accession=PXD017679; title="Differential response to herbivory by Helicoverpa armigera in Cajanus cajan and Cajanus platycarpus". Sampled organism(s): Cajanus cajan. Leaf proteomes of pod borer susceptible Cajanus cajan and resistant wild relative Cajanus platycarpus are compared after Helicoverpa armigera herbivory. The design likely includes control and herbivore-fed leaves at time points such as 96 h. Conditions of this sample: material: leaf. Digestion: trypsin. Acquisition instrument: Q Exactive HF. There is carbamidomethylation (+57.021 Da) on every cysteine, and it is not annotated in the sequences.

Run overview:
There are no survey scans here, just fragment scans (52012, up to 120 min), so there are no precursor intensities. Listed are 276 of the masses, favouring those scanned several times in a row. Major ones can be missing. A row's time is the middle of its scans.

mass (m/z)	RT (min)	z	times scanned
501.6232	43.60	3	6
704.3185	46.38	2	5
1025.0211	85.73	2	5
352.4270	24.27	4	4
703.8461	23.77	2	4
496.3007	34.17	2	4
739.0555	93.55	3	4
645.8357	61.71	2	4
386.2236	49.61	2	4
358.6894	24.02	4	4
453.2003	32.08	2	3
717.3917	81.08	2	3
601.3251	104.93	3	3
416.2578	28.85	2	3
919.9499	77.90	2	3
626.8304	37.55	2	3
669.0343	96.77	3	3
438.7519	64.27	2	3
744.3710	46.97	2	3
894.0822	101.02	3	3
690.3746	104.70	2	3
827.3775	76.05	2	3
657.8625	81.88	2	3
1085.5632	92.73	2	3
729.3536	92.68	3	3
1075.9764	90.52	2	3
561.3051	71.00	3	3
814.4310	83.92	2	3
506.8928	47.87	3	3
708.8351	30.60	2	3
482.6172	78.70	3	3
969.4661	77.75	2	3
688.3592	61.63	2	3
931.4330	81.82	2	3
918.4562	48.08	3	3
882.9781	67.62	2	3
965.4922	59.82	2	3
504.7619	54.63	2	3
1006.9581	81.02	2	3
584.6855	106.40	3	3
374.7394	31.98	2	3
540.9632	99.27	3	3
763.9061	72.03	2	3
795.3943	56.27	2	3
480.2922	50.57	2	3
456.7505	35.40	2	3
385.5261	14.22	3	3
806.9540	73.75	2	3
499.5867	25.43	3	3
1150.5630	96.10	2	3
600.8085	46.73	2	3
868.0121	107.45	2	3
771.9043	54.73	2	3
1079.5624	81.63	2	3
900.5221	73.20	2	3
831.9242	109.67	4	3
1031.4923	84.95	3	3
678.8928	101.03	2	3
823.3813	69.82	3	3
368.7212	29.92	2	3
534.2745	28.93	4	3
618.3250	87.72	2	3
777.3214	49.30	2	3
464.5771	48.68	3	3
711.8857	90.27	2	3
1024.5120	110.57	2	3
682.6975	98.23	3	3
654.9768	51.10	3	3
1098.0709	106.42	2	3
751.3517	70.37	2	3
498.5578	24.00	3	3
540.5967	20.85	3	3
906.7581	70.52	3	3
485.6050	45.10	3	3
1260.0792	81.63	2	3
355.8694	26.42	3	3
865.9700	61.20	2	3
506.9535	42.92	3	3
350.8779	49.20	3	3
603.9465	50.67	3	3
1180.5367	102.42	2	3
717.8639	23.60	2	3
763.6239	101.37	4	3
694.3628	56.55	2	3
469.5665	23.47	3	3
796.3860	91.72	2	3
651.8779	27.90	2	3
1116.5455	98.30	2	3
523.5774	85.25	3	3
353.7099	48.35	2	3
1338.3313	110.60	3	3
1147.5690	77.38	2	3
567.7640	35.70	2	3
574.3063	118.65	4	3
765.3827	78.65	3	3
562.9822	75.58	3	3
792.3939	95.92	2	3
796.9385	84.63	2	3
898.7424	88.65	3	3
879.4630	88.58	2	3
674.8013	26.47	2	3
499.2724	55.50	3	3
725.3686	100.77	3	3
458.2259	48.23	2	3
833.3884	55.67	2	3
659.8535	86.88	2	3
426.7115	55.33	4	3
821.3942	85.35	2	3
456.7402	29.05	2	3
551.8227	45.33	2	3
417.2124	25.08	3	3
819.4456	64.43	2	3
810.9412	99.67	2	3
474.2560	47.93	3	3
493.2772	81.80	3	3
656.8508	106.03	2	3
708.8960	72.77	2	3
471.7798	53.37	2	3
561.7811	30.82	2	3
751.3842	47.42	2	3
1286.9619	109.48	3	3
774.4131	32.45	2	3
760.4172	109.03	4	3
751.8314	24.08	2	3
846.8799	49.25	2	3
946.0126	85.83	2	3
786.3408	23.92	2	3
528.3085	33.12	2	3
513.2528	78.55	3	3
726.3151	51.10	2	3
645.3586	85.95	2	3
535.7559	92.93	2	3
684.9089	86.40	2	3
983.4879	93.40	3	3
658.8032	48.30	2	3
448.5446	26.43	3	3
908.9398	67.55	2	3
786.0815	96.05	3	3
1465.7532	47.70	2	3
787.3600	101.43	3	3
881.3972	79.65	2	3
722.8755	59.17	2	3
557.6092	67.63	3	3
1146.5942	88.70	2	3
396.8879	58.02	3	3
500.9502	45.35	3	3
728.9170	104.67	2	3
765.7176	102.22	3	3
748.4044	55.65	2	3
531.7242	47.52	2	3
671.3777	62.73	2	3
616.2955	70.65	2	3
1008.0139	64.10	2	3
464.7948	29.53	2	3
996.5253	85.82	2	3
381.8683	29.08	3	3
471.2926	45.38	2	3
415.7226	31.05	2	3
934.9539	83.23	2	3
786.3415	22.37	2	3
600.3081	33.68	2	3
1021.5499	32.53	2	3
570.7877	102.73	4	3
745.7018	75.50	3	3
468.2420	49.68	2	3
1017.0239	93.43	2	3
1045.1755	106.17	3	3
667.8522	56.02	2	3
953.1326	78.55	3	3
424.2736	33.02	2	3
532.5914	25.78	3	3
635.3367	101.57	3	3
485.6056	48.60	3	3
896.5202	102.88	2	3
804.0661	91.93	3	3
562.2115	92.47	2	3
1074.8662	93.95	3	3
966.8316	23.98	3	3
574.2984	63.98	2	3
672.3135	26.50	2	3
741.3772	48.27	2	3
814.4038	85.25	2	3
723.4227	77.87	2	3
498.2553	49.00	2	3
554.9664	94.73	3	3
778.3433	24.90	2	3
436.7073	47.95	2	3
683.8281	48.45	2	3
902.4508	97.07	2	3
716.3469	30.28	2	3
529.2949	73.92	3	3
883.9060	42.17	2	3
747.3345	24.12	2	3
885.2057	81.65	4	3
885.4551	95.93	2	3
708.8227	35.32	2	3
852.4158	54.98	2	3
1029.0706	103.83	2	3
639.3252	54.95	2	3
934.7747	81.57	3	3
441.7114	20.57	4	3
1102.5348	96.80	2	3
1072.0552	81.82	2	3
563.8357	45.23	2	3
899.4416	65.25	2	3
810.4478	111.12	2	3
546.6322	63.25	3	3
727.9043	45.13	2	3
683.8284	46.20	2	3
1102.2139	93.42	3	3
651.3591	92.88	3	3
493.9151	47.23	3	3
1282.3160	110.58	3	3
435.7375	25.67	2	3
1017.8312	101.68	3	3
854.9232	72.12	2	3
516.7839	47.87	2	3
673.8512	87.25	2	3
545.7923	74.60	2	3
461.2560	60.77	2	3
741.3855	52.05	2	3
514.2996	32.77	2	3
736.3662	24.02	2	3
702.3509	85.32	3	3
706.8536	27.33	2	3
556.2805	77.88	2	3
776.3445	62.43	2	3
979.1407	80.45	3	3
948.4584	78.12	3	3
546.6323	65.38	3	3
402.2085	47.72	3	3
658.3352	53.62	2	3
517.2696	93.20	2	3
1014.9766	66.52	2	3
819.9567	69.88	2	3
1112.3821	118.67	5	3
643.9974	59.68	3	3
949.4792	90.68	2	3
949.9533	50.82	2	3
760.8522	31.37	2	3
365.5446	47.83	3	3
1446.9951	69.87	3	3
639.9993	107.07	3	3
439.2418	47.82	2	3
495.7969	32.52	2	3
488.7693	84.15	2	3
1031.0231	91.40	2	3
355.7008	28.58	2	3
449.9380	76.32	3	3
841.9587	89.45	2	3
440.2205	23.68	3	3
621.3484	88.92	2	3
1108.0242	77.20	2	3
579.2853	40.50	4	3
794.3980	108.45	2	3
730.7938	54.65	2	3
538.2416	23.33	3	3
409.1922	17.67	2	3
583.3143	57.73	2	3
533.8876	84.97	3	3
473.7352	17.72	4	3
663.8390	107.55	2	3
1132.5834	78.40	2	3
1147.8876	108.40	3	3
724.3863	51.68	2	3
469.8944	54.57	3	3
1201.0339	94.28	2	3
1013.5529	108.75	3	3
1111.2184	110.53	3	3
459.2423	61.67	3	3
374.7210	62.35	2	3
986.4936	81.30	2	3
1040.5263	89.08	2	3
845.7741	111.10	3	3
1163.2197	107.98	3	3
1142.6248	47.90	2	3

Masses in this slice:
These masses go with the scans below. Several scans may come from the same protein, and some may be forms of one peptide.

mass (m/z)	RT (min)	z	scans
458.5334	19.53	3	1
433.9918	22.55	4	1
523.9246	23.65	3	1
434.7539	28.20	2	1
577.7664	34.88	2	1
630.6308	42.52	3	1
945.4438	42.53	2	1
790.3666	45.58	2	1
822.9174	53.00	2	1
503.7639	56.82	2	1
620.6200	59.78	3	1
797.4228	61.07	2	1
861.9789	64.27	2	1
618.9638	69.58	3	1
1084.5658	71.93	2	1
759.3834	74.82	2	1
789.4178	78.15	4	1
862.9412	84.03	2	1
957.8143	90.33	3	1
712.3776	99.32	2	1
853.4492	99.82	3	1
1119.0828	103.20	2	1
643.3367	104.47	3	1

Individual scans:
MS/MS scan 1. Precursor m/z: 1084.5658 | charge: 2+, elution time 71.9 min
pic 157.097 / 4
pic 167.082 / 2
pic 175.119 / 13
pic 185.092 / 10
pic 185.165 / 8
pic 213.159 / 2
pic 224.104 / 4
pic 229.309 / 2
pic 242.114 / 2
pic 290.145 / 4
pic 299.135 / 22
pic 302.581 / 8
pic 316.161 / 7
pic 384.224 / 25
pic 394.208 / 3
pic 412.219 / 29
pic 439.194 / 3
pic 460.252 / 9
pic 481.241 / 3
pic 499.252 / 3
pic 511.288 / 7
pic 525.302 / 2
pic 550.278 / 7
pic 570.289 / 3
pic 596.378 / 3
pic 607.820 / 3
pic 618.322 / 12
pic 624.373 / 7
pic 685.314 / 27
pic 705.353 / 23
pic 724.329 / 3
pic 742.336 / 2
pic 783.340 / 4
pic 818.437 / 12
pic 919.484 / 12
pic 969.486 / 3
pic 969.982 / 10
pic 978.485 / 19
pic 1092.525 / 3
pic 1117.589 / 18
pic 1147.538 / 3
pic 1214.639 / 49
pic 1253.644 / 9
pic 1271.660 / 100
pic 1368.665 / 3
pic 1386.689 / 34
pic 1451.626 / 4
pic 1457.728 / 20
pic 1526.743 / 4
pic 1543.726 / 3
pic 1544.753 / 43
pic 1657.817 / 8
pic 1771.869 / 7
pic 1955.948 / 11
Rank 1: VLPSGGISADGPPTTLSGTGIDR [high]
Interpreted peaks:
mz,ion
157.097,int PS-CO
167.082,int PS-H2O
175.119,y1
185.092,int PS
185.165,a2
213.159,b2
224.104,int PSG-H2O
242.114,int PSG
290.145,y2
299.135,int PSGG
412.219,int PSGGI
460.252,y4
499.252,int PSGGIS
511.288,b6
596.378,a7
607.820,y12^2
618.322,y6
624.373,b7
705.353,y7
818.437,y8
919.484,y9
969.486,y21-H2O^2
969.982,y21-NH3^2
978.485,y21^2
1117.589,y11
1214.639,y12
1253.644,y13-H2O
1271.660,y13
1368.665,y14-H2O
1386.689,y14
1457.728,y15
1526.743,y16-H2O
1544.753,y16
1771.869,y19
1955.948,y21

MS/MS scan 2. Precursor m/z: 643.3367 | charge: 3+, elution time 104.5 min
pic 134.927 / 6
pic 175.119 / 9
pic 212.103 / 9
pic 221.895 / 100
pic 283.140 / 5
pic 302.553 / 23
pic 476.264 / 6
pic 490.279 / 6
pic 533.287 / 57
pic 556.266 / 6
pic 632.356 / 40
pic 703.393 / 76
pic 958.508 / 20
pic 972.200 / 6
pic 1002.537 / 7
Rank 1: NPDEEKLVDAIAVGLGMR via the M+1 peak [fairly high]
Interpreted peaks:
mz,ion
175.119,y1
212.103,b2
476.264,y4
533.287,y5
556.266,b10^2
632.356,y6
703.393,y7
1002.537,y10

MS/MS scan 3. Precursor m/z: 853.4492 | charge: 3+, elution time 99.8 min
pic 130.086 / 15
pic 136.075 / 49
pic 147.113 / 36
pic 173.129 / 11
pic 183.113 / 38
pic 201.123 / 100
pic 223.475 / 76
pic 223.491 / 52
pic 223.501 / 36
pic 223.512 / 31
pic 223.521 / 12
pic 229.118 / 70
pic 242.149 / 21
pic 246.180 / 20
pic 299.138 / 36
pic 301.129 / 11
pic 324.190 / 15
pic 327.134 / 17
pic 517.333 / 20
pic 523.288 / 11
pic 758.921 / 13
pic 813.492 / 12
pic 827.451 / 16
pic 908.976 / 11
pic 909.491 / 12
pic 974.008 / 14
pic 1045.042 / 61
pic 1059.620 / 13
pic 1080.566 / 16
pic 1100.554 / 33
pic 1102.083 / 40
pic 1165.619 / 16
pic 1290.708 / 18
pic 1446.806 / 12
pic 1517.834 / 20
Rank 1: EVLQAAEYHAESGLKEWVTAVVK via the M+1 peak [fairly high]
Interpreted peaks:
mz,ion
130.086,y1-NH3
136.075,immonium Y
147.113,y1
173.129,y3^2
201.123,a2
229.118,b2
242.149,int LQ
246.180,y2
301.129,int YH
324.190,b3-H2O
517.333,y5
523.288,b5-H2O
758.921,y14^2
827.451,y15^2
908.976,y16^2
1059.620,y9

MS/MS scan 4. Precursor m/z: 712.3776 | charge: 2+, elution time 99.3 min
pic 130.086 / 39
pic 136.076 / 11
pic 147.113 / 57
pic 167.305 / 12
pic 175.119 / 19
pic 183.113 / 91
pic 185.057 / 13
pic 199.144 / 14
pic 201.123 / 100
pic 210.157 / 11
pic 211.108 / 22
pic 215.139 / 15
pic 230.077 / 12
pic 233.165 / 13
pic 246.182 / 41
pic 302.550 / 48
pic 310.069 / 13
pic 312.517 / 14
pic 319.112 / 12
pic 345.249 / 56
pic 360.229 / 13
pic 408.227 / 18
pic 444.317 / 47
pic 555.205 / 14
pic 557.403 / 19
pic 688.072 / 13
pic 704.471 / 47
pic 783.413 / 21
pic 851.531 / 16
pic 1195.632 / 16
Rank 1: EVDNDFFLVVVK [high]
Interpreted peaks:
mz,ion
130.086,y1-NH3
147.113,y1
199.144,int VV
201.123,a2
211.108,b2-H2O
230.077,int DN
246.182,y2
345.249,y3
360.229,int FLV
408.227,int FFL
444.317,y4
555.205,b5-H2O
557.403,y5
704.471,y6
851.531,y7
1195.632,y10

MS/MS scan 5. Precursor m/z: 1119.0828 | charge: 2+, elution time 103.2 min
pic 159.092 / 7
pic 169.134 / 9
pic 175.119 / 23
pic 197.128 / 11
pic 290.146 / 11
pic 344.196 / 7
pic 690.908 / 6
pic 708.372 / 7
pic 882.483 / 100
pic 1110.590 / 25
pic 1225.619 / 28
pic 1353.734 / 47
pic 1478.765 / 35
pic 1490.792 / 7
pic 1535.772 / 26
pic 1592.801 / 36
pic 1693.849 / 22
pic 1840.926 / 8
Rank 1: LSPVFTGGPGVDEVPPIWVDR [high]
Interpreted peaks:
mz,ion
159.092,immonium W
169.134,int PV-CO
175.119,y1
197.128,int PV
290.146,y2
344.196,int PVF
708.372,int PPIWVD
882.483,y7
1110.590,y9
1225.619,y10
1478.765,y13
1535.772,y14
1592.801,y15
1693.849,y16
1840.926,y17

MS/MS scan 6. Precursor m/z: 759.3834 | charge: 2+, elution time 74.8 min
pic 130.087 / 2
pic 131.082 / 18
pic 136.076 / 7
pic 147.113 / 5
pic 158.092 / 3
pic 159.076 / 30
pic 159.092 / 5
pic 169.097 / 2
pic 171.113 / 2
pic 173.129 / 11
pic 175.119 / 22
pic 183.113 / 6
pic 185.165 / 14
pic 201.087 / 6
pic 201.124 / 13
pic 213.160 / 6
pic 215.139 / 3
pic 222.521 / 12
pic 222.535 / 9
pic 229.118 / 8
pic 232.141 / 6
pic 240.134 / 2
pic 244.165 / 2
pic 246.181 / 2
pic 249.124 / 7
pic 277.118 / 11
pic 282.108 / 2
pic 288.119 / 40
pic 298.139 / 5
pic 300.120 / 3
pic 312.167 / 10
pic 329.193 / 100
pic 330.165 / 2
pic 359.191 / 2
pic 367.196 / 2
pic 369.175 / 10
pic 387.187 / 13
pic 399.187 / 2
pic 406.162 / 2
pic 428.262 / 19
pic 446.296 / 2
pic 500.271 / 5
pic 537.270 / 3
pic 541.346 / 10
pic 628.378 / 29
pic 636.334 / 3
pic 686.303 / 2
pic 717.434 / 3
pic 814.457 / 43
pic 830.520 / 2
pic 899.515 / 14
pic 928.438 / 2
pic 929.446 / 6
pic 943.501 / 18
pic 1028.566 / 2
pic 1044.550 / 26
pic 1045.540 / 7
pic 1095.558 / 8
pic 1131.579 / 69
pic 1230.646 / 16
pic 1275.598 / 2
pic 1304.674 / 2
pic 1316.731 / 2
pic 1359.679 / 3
Rank 1: SAEVSTEWSLVPGR [high]
Interpreted peaks:
mz,ion
131.082,a2
158.092,y1-NH3
159.076,b2
159.092,immonium W
173.129,int SL-CO
175.119,y1
183.113,int SL-H2O
185.165,int LV-CO
201.087,int AE
201.124,int SL
213.160,int LV
229.118,int EV
232.141,y2
288.119,b3
312.167,y3-NH3
329.193,y3
359.191,a4
369.175,b4-H2O
387.187,b4
428.262,y4
541.346,y5
628.378,y6
686.303,b7-H2O
814.457,y7
943.501,y8
1044.550,y9
1131.579,y10
1230.646,y11
1359.679,y12

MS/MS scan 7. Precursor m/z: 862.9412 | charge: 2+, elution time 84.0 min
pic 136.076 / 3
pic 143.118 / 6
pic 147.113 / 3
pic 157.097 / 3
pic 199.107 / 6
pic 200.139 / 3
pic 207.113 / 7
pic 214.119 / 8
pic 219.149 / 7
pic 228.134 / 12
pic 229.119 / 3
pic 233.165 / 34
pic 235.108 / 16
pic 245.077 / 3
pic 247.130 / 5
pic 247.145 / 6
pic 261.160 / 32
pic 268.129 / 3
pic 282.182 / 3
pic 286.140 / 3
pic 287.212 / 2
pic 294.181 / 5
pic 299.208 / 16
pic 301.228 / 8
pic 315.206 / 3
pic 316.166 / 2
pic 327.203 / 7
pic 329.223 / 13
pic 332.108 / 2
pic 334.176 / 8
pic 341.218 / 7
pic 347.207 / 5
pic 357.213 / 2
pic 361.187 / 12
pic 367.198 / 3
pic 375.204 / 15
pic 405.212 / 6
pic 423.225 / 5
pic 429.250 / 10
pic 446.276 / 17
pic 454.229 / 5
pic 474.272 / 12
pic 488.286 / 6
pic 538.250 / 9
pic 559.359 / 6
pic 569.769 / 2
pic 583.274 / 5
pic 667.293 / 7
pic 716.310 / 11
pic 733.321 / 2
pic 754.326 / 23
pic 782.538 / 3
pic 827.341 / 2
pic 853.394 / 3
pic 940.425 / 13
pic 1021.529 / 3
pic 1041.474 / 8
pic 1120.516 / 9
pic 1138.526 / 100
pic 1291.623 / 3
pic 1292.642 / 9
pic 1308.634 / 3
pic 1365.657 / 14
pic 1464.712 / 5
Rank 1: IFVGGIPTSVSEDEFK [high]
Interpreted peaks:
mz,ion
147.113,y1
157.097,int VG
199.107,int PT
214.119,int VGG
219.149,int FV-CO
228.134,int GGI
233.165,a2
245.077,int ED
247.145,int FV
261.160,b2
268.129,int PTS-H2O
286.140,int PTS
294.181,y2
327.203,int VGGI
332.108,int SED
361.187,int FVGG
405.212,y3-H2O
423.225,y3
446.276,a5
474.272,b5
538.250,y4
569.769,y10^2
667.293,y5
754.326,y6
853.394,y7
940.425,y8
1041.474,y9
1120.516,y10-H2O
1138.526,y10
1308.634,y12
1365.657,y13
1464.712,y14

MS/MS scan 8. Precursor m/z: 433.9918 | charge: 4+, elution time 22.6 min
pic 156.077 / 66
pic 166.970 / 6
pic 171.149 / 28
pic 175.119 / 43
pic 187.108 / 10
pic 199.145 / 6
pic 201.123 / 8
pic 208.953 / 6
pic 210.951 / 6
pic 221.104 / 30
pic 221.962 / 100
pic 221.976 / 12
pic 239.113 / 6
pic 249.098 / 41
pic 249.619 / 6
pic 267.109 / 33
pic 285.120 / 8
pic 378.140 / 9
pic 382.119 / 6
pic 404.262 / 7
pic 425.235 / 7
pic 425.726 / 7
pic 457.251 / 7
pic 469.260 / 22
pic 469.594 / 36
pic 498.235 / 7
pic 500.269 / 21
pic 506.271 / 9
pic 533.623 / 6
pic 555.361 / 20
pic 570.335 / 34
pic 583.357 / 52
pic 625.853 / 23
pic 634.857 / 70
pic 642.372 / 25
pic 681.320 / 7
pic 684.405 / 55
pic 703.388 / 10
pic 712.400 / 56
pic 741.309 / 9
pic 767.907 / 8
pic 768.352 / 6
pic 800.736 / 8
Rank 1: VVEHEIIRDHTTKR [high]
Interpreted peaks:
mz,ion
171.149,a2
175.119,y1
199.145,b2
404.262,y3
457.251,y7^2
469.260,y11^3
469.594,y11^3 isotope
570.335,y9^2
625.853,y10-H2O^2
634.857,y10^2
642.372,y5
703.388,y11^2
767.907,y12^2

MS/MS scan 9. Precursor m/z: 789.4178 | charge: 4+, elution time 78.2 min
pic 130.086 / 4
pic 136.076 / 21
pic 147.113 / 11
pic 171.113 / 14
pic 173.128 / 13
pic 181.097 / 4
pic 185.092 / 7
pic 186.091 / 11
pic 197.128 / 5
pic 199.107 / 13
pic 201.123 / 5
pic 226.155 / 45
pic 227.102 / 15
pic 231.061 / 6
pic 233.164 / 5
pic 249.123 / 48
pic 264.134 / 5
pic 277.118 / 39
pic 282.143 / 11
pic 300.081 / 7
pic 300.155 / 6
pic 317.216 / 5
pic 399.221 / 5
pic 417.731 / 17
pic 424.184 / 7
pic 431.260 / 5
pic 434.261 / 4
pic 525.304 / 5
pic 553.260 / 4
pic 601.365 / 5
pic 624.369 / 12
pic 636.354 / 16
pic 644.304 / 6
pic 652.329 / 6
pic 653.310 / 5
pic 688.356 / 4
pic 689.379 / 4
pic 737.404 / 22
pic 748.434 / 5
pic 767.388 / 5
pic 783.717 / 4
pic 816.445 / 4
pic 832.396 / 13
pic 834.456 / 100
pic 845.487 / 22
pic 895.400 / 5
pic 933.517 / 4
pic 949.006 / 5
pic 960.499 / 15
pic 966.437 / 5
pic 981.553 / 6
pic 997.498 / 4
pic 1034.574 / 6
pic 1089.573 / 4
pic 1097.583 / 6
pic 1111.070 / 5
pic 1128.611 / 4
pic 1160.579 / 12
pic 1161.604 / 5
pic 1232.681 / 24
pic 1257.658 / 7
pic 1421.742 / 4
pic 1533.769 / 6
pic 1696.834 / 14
Rank 1: not identified

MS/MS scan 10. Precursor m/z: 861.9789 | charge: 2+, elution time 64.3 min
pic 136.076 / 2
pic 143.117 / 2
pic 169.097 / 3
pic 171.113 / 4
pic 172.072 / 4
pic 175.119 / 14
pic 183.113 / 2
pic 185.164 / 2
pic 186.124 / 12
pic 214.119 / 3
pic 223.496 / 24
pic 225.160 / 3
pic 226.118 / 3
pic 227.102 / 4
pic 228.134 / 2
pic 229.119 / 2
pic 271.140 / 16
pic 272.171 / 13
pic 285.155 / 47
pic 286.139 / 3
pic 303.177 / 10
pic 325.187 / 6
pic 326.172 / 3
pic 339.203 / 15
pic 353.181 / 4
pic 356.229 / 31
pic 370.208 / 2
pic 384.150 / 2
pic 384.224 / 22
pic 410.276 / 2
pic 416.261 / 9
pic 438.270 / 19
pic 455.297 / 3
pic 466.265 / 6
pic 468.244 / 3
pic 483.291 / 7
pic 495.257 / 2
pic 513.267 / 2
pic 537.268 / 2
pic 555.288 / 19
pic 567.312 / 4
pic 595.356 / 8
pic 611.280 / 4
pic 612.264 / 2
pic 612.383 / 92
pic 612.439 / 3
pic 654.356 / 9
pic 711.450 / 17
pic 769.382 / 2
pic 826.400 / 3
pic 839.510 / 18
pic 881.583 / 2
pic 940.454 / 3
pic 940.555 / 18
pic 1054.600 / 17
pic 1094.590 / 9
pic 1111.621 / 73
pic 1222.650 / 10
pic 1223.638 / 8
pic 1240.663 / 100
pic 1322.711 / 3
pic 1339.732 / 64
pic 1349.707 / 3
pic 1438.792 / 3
Rank 1: LGNVVEGNTQVPVIQR [high]
Interpreted peaks:
mz,ion
143.117,a2
171.113,b2
172.072,int GN
175.119,y1
186.124,int NV-CO
214.119,int NV
228.134,int QV
229.119,int VE
271.140,int GNV
285.155,b3
286.139,int VEG
303.177,y2
325.187,int QVP
356.229,a4
370.208,int GNVV
384.224,b4
416.261,y3
438.270,int PVIQ
455.297,a5
466.265,b5-NH3
483.291,b5
595.356,y5-NH3
612.383,y5
711.450,y6
839.510,y7
940.555,y8
1054.600,y9
1094.590,y10-NH3
1111.621,y10
1222.650,y11-H2O
1223.638,y11-NH3
1240.663,y11
1322.711,y12-NH3
1339.732,y12
1438.792,y13

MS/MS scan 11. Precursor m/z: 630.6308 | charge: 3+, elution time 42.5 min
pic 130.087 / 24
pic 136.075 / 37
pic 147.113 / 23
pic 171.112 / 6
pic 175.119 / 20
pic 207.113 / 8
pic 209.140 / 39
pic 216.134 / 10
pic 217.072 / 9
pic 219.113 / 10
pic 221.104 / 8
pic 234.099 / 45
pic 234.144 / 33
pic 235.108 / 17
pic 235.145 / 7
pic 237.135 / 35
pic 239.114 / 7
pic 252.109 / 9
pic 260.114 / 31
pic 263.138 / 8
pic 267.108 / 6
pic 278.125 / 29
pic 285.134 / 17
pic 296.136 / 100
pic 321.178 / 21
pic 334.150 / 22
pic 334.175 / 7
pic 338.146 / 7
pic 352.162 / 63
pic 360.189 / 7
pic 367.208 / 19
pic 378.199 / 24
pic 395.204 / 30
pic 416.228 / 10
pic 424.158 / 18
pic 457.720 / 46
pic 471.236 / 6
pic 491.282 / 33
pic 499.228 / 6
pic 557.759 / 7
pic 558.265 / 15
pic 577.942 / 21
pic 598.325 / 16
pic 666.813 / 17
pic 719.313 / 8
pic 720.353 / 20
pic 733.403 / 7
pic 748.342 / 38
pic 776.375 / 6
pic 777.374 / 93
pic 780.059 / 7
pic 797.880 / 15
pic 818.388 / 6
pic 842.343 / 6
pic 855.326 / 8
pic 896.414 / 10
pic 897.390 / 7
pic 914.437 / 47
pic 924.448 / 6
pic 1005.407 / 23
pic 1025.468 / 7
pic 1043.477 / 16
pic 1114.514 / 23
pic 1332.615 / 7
Rank 1: GTHVYAFAEHGNDLGSSK [high]
Interpreted peaks:
mz,ion
130.087,y1-NH3
136.075,immonium Y
147.113,y1
171.112,int LG
207.113,int YA-CO
209.140,int HV-CO
216.134,y2-H2O
219.113,int AF
221.104,int TH-H2O
234.144,y2
235.108,int YA
235.145,int VY-CO
237.135,int HV
239.114,int TH
263.138,int VY
267.108,int EH
278.125,b3-H2O
296.136,b3
321.178,y3
334.175,int VYA
338.146,int AEH
360.189,y4-H2O
367.208,a4
378.199,y4
395.204,b4
424.158,int HGND
457.720,y9^2
471.236,int HVYA
491.282,y5
557.759,y11^2
558.265,b5
577.942,y16^3
666.813,y13^2
720.353,y7
748.342,y14^2
776.375,b7
777.374,y8
797.880,y15^2
914.437,y9
1025.468,y10-H2O
1043.477,y10
1114.514,y11
1332.615,y13

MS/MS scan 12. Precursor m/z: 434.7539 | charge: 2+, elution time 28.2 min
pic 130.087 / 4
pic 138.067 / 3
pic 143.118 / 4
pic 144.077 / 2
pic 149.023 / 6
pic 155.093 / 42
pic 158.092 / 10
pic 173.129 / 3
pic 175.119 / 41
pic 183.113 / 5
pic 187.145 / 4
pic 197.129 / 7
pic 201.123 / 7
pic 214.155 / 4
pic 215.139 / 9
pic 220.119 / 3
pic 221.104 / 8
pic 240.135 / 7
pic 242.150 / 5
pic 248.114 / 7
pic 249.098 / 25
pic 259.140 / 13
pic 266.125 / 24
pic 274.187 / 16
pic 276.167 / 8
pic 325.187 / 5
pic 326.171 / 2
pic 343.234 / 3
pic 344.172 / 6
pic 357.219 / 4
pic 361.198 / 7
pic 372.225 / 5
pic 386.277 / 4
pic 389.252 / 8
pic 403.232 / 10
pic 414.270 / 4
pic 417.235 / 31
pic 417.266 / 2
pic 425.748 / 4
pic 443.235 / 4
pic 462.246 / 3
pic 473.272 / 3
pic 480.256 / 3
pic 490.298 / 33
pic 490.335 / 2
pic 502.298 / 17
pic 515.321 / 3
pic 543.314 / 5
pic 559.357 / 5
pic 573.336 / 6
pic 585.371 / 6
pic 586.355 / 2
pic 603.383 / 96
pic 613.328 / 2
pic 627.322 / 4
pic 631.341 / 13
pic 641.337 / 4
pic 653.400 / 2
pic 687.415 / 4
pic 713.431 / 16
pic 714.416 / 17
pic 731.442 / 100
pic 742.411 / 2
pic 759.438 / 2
Rank 1: HQLTLTR [high]
Interpreted peaks:
mz,ion
158.092,y1-NH3
175.119,y1
187.145,int LT-CO
197.129,int LT-H2O
214.155,int QL-CO
215.139,int LT
242.150,int QL
248.114,b2-H2O
249.098,b2-NH3
259.140,y2-NH3
266.125,b2
276.167,y2
357.219,y6-H2O^2
361.198,b3-H2O
372.225,y3-NH3
389.252,y3
425.748,parent-H2O^2
462.246,b4-H2O
473.272,y4-NH3
480.256,b4
490.298,y4
585.371,y5-H2O
586.355,y5-NH3
603.383,y5
713.431,y6-H2O
714.416,y6-NH3
731.442,y6

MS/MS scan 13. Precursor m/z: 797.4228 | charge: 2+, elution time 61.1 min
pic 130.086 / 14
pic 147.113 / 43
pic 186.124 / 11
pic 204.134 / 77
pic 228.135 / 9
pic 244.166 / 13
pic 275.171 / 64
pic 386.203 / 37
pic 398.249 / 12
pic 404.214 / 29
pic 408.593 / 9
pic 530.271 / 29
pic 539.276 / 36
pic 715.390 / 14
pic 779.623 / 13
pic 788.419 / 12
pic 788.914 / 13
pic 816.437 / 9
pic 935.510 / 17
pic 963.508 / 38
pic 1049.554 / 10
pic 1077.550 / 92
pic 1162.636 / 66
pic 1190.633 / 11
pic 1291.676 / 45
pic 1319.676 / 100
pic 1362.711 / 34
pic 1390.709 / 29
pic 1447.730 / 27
Rank 1: QLRPGYTFNIEAGK [high]
Interpreted peaks:
mz,ion
130.086,y1-NH3
147.113,y1
186.124,y2-H2O
204.134,y2
228.135,int NI
275.171,y3
386.203,y4-H2O
398.249,b3
404.214,y4
530.271,b9-H2O^2
539.276,b9^2
715.390,b6
788.419,parent-H2O^2
788.914,parent-NH3^2
816.437,b7
935.510,a8
963.508,b8
1049.554,a9
1077.550,b9
1162.636,a10
1190.633,b10
1291.676,a11
1319.676,b11
1362.711,a12
1390.709,b12
1447.730,b13

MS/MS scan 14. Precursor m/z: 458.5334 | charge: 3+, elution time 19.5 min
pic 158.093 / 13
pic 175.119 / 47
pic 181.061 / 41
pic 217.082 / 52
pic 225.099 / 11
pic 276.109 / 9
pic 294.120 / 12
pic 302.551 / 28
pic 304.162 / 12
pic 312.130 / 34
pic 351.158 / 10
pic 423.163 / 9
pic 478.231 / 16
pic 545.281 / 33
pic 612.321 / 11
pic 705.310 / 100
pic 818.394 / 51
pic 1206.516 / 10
Rank 1: DESSHICANGQR [fairly high]
Interpreted peaks:
mz,ion
158.093,y1-NH3
175.119,y1
217.082,a2
225.099,int SH
294.120,int SSH-H2O
312.130,int SSH
478.231,y8^2
545.281,y5
705.310,y6
818.394,y7

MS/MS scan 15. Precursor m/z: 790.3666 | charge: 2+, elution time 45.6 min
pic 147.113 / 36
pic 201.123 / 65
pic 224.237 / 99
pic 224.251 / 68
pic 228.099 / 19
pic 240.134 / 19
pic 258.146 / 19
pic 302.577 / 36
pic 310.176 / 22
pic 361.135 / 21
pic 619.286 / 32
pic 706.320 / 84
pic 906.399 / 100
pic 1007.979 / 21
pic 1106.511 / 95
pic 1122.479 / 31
Rank 1: STGDLSLAESPSCQK [fairly high]
Interpreted peaks:
mz,ion
147.113,y1
201.123,int LS
228.099,b3-H2O
258.146,y2-NH3
361.135,b4
619.286,y5
706.320,y6
906.399,y8
1106.511,y10

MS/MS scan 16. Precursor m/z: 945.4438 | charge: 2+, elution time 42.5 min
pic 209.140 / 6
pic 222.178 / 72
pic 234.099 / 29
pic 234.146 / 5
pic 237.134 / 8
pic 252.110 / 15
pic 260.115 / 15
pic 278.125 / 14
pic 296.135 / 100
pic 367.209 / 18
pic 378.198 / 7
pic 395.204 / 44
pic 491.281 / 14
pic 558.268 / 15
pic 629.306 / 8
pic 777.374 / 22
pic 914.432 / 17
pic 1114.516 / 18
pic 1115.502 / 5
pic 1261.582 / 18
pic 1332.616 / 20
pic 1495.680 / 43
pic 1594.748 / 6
The same neutral mass as scan 11, at another charge and at about the same time. Recurring here: scan 11's b5, y2, y4, y5, y8, y9, y11 and y13.
Rank 1: GTHVYAFAEHGNDLGSSK [high]
Interpreted peaks:
mz,ion
209.140,int HV-CO
234.146,y2
237.134,int HV
278.125,b3-H2O
296.135,b3
367.209,a4
378.198,y4
395.204,b4
491.281,y5
558.268,b5
629.306,b6
777.374,y8
914.432,y9
1114.516,y11
1261.582,y12
1332.616,y13
1495.680,y14
1594.748,y15

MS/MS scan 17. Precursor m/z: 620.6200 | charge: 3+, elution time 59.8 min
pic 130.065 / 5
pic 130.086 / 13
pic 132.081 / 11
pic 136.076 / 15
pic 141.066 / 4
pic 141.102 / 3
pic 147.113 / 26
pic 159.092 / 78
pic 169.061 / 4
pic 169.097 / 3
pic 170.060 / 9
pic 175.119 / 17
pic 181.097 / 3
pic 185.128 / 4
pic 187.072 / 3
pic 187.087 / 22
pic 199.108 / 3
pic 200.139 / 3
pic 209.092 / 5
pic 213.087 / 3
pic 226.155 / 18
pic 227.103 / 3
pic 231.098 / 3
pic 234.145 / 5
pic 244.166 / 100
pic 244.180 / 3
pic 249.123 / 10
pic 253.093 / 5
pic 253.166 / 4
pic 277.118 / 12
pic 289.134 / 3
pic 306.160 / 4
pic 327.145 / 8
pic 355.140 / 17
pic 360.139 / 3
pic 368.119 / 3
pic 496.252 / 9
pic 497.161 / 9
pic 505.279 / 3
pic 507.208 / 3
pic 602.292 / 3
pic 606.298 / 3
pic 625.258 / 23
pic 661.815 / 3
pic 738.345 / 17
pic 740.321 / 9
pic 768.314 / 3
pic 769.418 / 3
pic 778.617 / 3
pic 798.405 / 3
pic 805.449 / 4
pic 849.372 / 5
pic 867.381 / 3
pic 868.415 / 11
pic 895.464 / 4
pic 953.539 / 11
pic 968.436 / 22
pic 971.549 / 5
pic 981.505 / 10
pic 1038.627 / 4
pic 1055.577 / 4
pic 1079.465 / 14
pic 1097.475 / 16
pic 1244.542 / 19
Rank 1: EGWFETEIKEDHDPK [high]
Interpreted peaks:
mz,ion
130.086,y1-NH3
147.113,y1
159.092,immonium W
169.061,b2-H2O
187.072,b2
213.087,int DP
226.155,y2-H2O
231.098,int ET
244.166,y2
249.123,int FE-CO
253.093,int DH
277.118,int FE
355.140,b3-H2O
360.139,int ETE
368.119,int DHD
496.252,y4
497.161,int EDHD
507.208,int FETE
606.298,y10^2
661.815,y11-H2O^2
740.321,y6
868.415,y7
981.505,y8

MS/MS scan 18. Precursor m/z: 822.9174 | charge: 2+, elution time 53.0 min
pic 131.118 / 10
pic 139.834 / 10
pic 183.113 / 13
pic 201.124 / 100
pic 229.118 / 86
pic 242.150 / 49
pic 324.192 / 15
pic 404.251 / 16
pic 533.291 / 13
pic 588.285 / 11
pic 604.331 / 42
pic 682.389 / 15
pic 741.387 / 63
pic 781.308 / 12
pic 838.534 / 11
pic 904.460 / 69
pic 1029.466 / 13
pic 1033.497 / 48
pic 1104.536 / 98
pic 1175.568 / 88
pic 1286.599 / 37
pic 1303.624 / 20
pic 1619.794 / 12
Rank 1: EVLQAAEYHAESGLK [high]
Interpreted peaks:
mz,ion
201.124,a2
229.118,b2
242.150,int LQ
324.192,b3-H2O
404.251,y4
533.291,y5
588.285,y11^2
604.331,y6
741.387,b7
904.460,y8
1033.497,y9
1104.536,y10
1175.568,y11
1286.599,y12-NH3
1303.624,y12

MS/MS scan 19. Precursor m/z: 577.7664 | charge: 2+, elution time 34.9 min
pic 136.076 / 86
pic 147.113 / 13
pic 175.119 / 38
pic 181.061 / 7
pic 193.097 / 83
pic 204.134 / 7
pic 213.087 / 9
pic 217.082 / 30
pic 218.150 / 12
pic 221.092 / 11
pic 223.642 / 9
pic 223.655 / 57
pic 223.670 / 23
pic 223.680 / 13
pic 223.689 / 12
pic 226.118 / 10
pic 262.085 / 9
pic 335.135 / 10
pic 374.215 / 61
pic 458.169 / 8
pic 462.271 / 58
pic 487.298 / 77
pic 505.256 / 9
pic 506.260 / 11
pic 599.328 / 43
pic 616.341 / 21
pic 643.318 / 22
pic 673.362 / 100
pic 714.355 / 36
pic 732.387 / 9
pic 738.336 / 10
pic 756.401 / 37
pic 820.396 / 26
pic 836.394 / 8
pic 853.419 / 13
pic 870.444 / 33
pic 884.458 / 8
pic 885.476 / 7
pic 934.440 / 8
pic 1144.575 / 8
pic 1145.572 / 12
Rank 1: GYNM[+15.9949]GELGAAR [high]
Interpreted peaks:
mz,ion
136.076,immonium Y
175.119,y1
193.097,a2
221.092,b2
262.085,int NM[+15.9949]
335.135,b3
374.215,y4
487.298,y5
616.341,y6
673.362,y7
756.401,y8-CH4SO
820.396,y8
870.444,y9-CH4SO
934.440,y9

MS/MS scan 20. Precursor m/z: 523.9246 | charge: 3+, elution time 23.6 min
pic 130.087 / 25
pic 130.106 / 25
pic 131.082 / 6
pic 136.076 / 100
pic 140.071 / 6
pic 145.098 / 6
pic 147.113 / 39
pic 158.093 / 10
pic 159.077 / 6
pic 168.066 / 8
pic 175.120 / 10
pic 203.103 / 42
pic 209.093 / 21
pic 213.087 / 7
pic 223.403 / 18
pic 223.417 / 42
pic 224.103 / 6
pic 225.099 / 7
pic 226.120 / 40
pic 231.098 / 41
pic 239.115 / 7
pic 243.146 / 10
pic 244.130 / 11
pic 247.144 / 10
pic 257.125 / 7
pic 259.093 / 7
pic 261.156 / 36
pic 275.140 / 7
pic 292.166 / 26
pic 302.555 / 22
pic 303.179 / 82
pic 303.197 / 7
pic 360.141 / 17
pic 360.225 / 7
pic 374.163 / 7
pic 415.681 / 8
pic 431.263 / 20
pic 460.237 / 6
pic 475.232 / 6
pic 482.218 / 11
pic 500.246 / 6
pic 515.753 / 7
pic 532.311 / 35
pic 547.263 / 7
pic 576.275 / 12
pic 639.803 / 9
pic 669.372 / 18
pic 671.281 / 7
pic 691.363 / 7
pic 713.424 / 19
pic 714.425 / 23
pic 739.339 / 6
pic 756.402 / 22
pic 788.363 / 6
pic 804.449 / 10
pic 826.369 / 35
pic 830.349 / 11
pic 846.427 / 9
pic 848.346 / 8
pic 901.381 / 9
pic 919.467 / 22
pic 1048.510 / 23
Rank 1: YKTEEYSHTAVNK [high]
Interpreted peaks:
mz,ion
130.087,y1-NH3
131.082,y2^2
136.076,immonium Y
147.113,y1
243.146,y2-H2O
244.130,y2-NH3
261.156,y2
275.140,b2-NH3
292.166,b2
360.141,int TEE
360.225,y3
431.263,y4
460.237,y8^2
515.753,y9-H2O^2
532.311,y5
639.803,y11^2
669.372,y6
756.402,y7
919.467,y8
1048.510,y9

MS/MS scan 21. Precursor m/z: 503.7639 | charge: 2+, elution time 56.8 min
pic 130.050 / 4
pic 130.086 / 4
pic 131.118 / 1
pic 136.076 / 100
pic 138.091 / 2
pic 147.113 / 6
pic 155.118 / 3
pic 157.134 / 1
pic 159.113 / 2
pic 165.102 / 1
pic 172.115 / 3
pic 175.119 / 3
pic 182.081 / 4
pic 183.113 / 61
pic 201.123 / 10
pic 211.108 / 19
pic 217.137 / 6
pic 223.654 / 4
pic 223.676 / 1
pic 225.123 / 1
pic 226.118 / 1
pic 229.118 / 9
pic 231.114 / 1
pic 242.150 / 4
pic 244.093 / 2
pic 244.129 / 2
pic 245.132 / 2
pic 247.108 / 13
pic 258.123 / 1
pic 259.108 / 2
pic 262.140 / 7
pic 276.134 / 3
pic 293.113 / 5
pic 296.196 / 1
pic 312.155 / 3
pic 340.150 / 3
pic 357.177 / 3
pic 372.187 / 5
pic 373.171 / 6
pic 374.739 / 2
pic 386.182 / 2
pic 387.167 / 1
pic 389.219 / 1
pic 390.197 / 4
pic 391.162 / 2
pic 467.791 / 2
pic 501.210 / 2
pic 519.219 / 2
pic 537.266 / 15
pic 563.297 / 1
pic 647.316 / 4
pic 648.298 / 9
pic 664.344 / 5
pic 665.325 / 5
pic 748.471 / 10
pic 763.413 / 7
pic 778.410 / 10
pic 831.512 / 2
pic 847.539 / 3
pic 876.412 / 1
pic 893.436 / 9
Rank 1: LDIQFQDK [high]
Interpreted peaks:
mz,ion
130.086,y1-NH3
147.113,y1
201.123,a2
211.108,b2-H2O
229.118,b2
244.129,y2-H2O
262.140,y2
357.177,int DIQ
372.187,y3-H2O
373.171,y3-NH3
389.219,int IQF
390.197,y3
391.162,int FQD
519.219,int QFQD
537.266,y4
647.316,y5-H2O
648.298,y5-NH3
665.325,y5
778.410,y6
876.412,y7-NH3
893.436,y7

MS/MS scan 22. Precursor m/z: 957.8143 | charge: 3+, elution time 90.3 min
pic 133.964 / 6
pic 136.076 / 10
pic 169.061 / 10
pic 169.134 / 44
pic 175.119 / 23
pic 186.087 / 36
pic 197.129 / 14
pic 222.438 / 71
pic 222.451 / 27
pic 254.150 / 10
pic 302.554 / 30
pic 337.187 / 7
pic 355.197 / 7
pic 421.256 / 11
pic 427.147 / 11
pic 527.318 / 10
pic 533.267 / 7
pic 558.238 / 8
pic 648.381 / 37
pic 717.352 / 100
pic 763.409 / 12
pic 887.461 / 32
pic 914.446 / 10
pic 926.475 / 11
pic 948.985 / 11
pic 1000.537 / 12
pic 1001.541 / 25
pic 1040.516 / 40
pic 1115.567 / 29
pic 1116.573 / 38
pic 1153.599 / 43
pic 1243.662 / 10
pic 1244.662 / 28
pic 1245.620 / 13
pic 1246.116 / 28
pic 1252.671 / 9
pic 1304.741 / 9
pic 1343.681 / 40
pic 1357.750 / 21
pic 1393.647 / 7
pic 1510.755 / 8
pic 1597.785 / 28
Rank 1: GQPVGTIAAVDHQSEEVLNYDQVFVR [fairly high]
Interpreted peaks:
mz,ion
136.076,immonium Y
169.061,b2-NH3
175.119,y1
186.087,b2
254.150,int PVG
355.197,int PVGT
421.256,y3
648.381,y5
763.409,y6
926.475,y7
1040.516,y8
1153.599,y9
1245.620,y22^2
1246.116,y22^2 isotope
1252.671,y10
1343.681,y24^2
1510.755,y12
1597.785,y13

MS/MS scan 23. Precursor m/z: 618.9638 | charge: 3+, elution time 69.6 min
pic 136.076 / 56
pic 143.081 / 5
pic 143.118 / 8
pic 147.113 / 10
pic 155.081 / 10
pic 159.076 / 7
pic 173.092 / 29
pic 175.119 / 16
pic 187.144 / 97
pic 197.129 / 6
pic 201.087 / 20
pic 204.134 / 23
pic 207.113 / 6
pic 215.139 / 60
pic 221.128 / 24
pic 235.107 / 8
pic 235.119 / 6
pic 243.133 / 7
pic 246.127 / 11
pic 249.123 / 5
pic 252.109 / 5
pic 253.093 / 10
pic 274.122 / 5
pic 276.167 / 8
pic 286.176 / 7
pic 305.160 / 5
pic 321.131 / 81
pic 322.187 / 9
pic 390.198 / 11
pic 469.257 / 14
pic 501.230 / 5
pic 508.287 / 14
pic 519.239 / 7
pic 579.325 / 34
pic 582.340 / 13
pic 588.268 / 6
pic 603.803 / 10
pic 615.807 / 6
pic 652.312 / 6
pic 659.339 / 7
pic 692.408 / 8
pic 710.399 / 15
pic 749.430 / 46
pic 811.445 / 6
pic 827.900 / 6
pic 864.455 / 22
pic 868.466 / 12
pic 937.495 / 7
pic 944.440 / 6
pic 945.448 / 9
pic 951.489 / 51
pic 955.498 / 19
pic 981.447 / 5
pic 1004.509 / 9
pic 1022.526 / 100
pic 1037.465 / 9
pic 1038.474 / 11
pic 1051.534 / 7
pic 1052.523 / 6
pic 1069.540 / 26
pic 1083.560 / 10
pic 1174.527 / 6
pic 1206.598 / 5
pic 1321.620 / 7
Rank 1: AEYAVDHNSGTGALFFR [high]
Interpreted peaks:
mz,ion
136.076,immonium Y
173.092,a2
175.119,y1
201.087,b2
305.160,y2-NH3
322.187,y2
469.257,y3
582.340,y4
603.803,y11^2
652.312,y12-H2O^2
710.399,y6
811.445,y7
827.900,y15^2
868.466,y8
937.495,y9-H2O
955.498,y9
1051.534,y10-H2O
1052.523,y10-NH3
1069.540,y10
1206.598,y11
1321.620,y12

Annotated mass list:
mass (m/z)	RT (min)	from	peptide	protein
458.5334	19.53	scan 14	DESSHICANGQR	Uncharacterized protein (A0A151SUP1)
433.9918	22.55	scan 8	VVEHEIIRDHTTKR	RRM domain-containing protein (A0A151SAA5)
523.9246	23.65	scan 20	YKTEEYSHTAVNK	Alkaline/neutral invertase (A0A151U5Z4)
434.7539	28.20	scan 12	HQLTLTR	Uncharacterized protein (A0A151SUP1)
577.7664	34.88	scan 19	GYNM[+15.9949]GELGAAR	Uncharacterized protein (A0A151SUP1)
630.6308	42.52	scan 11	GTHVYAFAEHGNDLGSSK	Uncharacterized protein (A0A151SUP1)
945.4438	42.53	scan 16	GTHVYAFAEHGNDLGSSK	Uncharacterized protein (A0A151SUP1)
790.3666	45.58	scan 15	STGDLSLAESPSCQK	Alkaline/neutral invertase (A0A151U5Z4)
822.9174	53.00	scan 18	EVLQAAEYHAESGLK	NPL4-like protein 2 (A0A151TX41)
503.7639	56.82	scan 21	LDIQFQDK	Uncharacterized protein (A0A151SUP1)
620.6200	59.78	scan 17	EGWFETEIKEDHDPK	NPL4-like protein 2 (A0A151TX41)
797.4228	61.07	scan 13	QLRPGYTFNIEAGK	Uncharacterized protein (A0A151SUP1)
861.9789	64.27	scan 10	LGNVVEGNTQVPVIQR	Uncharacterized protein (A0A151SUP1)
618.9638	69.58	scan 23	AEYAVDHNSGTGALFFR	Uncharacterized protein (A0A151SUP1)
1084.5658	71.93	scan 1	VLPSGGISADGPPTTLSGTGIDR	Uncharacterized protein (A0A151SUP1)
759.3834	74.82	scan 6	SAEVSTEWSLVPGR	Uncharacterized protein (A0A151SUP1)
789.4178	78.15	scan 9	unassigned	-
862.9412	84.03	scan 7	IFVGGIPTSVSEDEFK	RRM domain-containing protein (A0A151SAA5)
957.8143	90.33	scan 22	GQPVGTIAAVDHQSEEVLNYDQVFVR	Alkaline/neutral invertase (A0A151U5Z4)
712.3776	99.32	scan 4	EVDNDFFLVVVK	NPL4-like protein 2 (A0A151TX41)
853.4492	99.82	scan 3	EVLQAAEYHAESGLKEWVTAVVK via the M+1 peak	NPL4-like protein 2 (A0A151TX41)
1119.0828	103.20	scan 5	LSPVFTGGPGVDEVPPIWVDR	Uncharacterized protein (A0A151SUP1)
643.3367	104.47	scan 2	NPDEEKLVDAIAVGLGMR via the M+1 peak	NPL4-like protein 2 (A0A151TX41)

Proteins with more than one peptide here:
- Scans 1, 5, 6, 10, 11, 12, 13, 14, 16, 19, 21 and 23: 11 peptides of Uncharacterized protein (KK1_013926, A0A151SUP1). These scans cover residues 239-262, 267-280, 322-335, 412-432, 462-496, 541-547, 595-605, 620-637 and 667-683 of its 688 residues.
- Scans 2, 3, 4, 17 and 18: 5 peptides of NPL4-like protein 2 (KK1_010904, A0A151TX41). These scans cover residues 191-208, 231-253, 281-295 and 312-323 of its 329 residues.
- Scans 7 and 8: 2 peptides of RRM domain-containing protein (KK1_026465, A0A151SAA5). These scans cover residues 108-123 and 132-145 of its 352 residues.
- Scans 15, 20 and 22: 3 peptides of Alkaline/neutral invertase (KK1_007437, A0A151U5Z4). These scans cover residues 107-132, 225-239 and 338-350 of its 557 residues.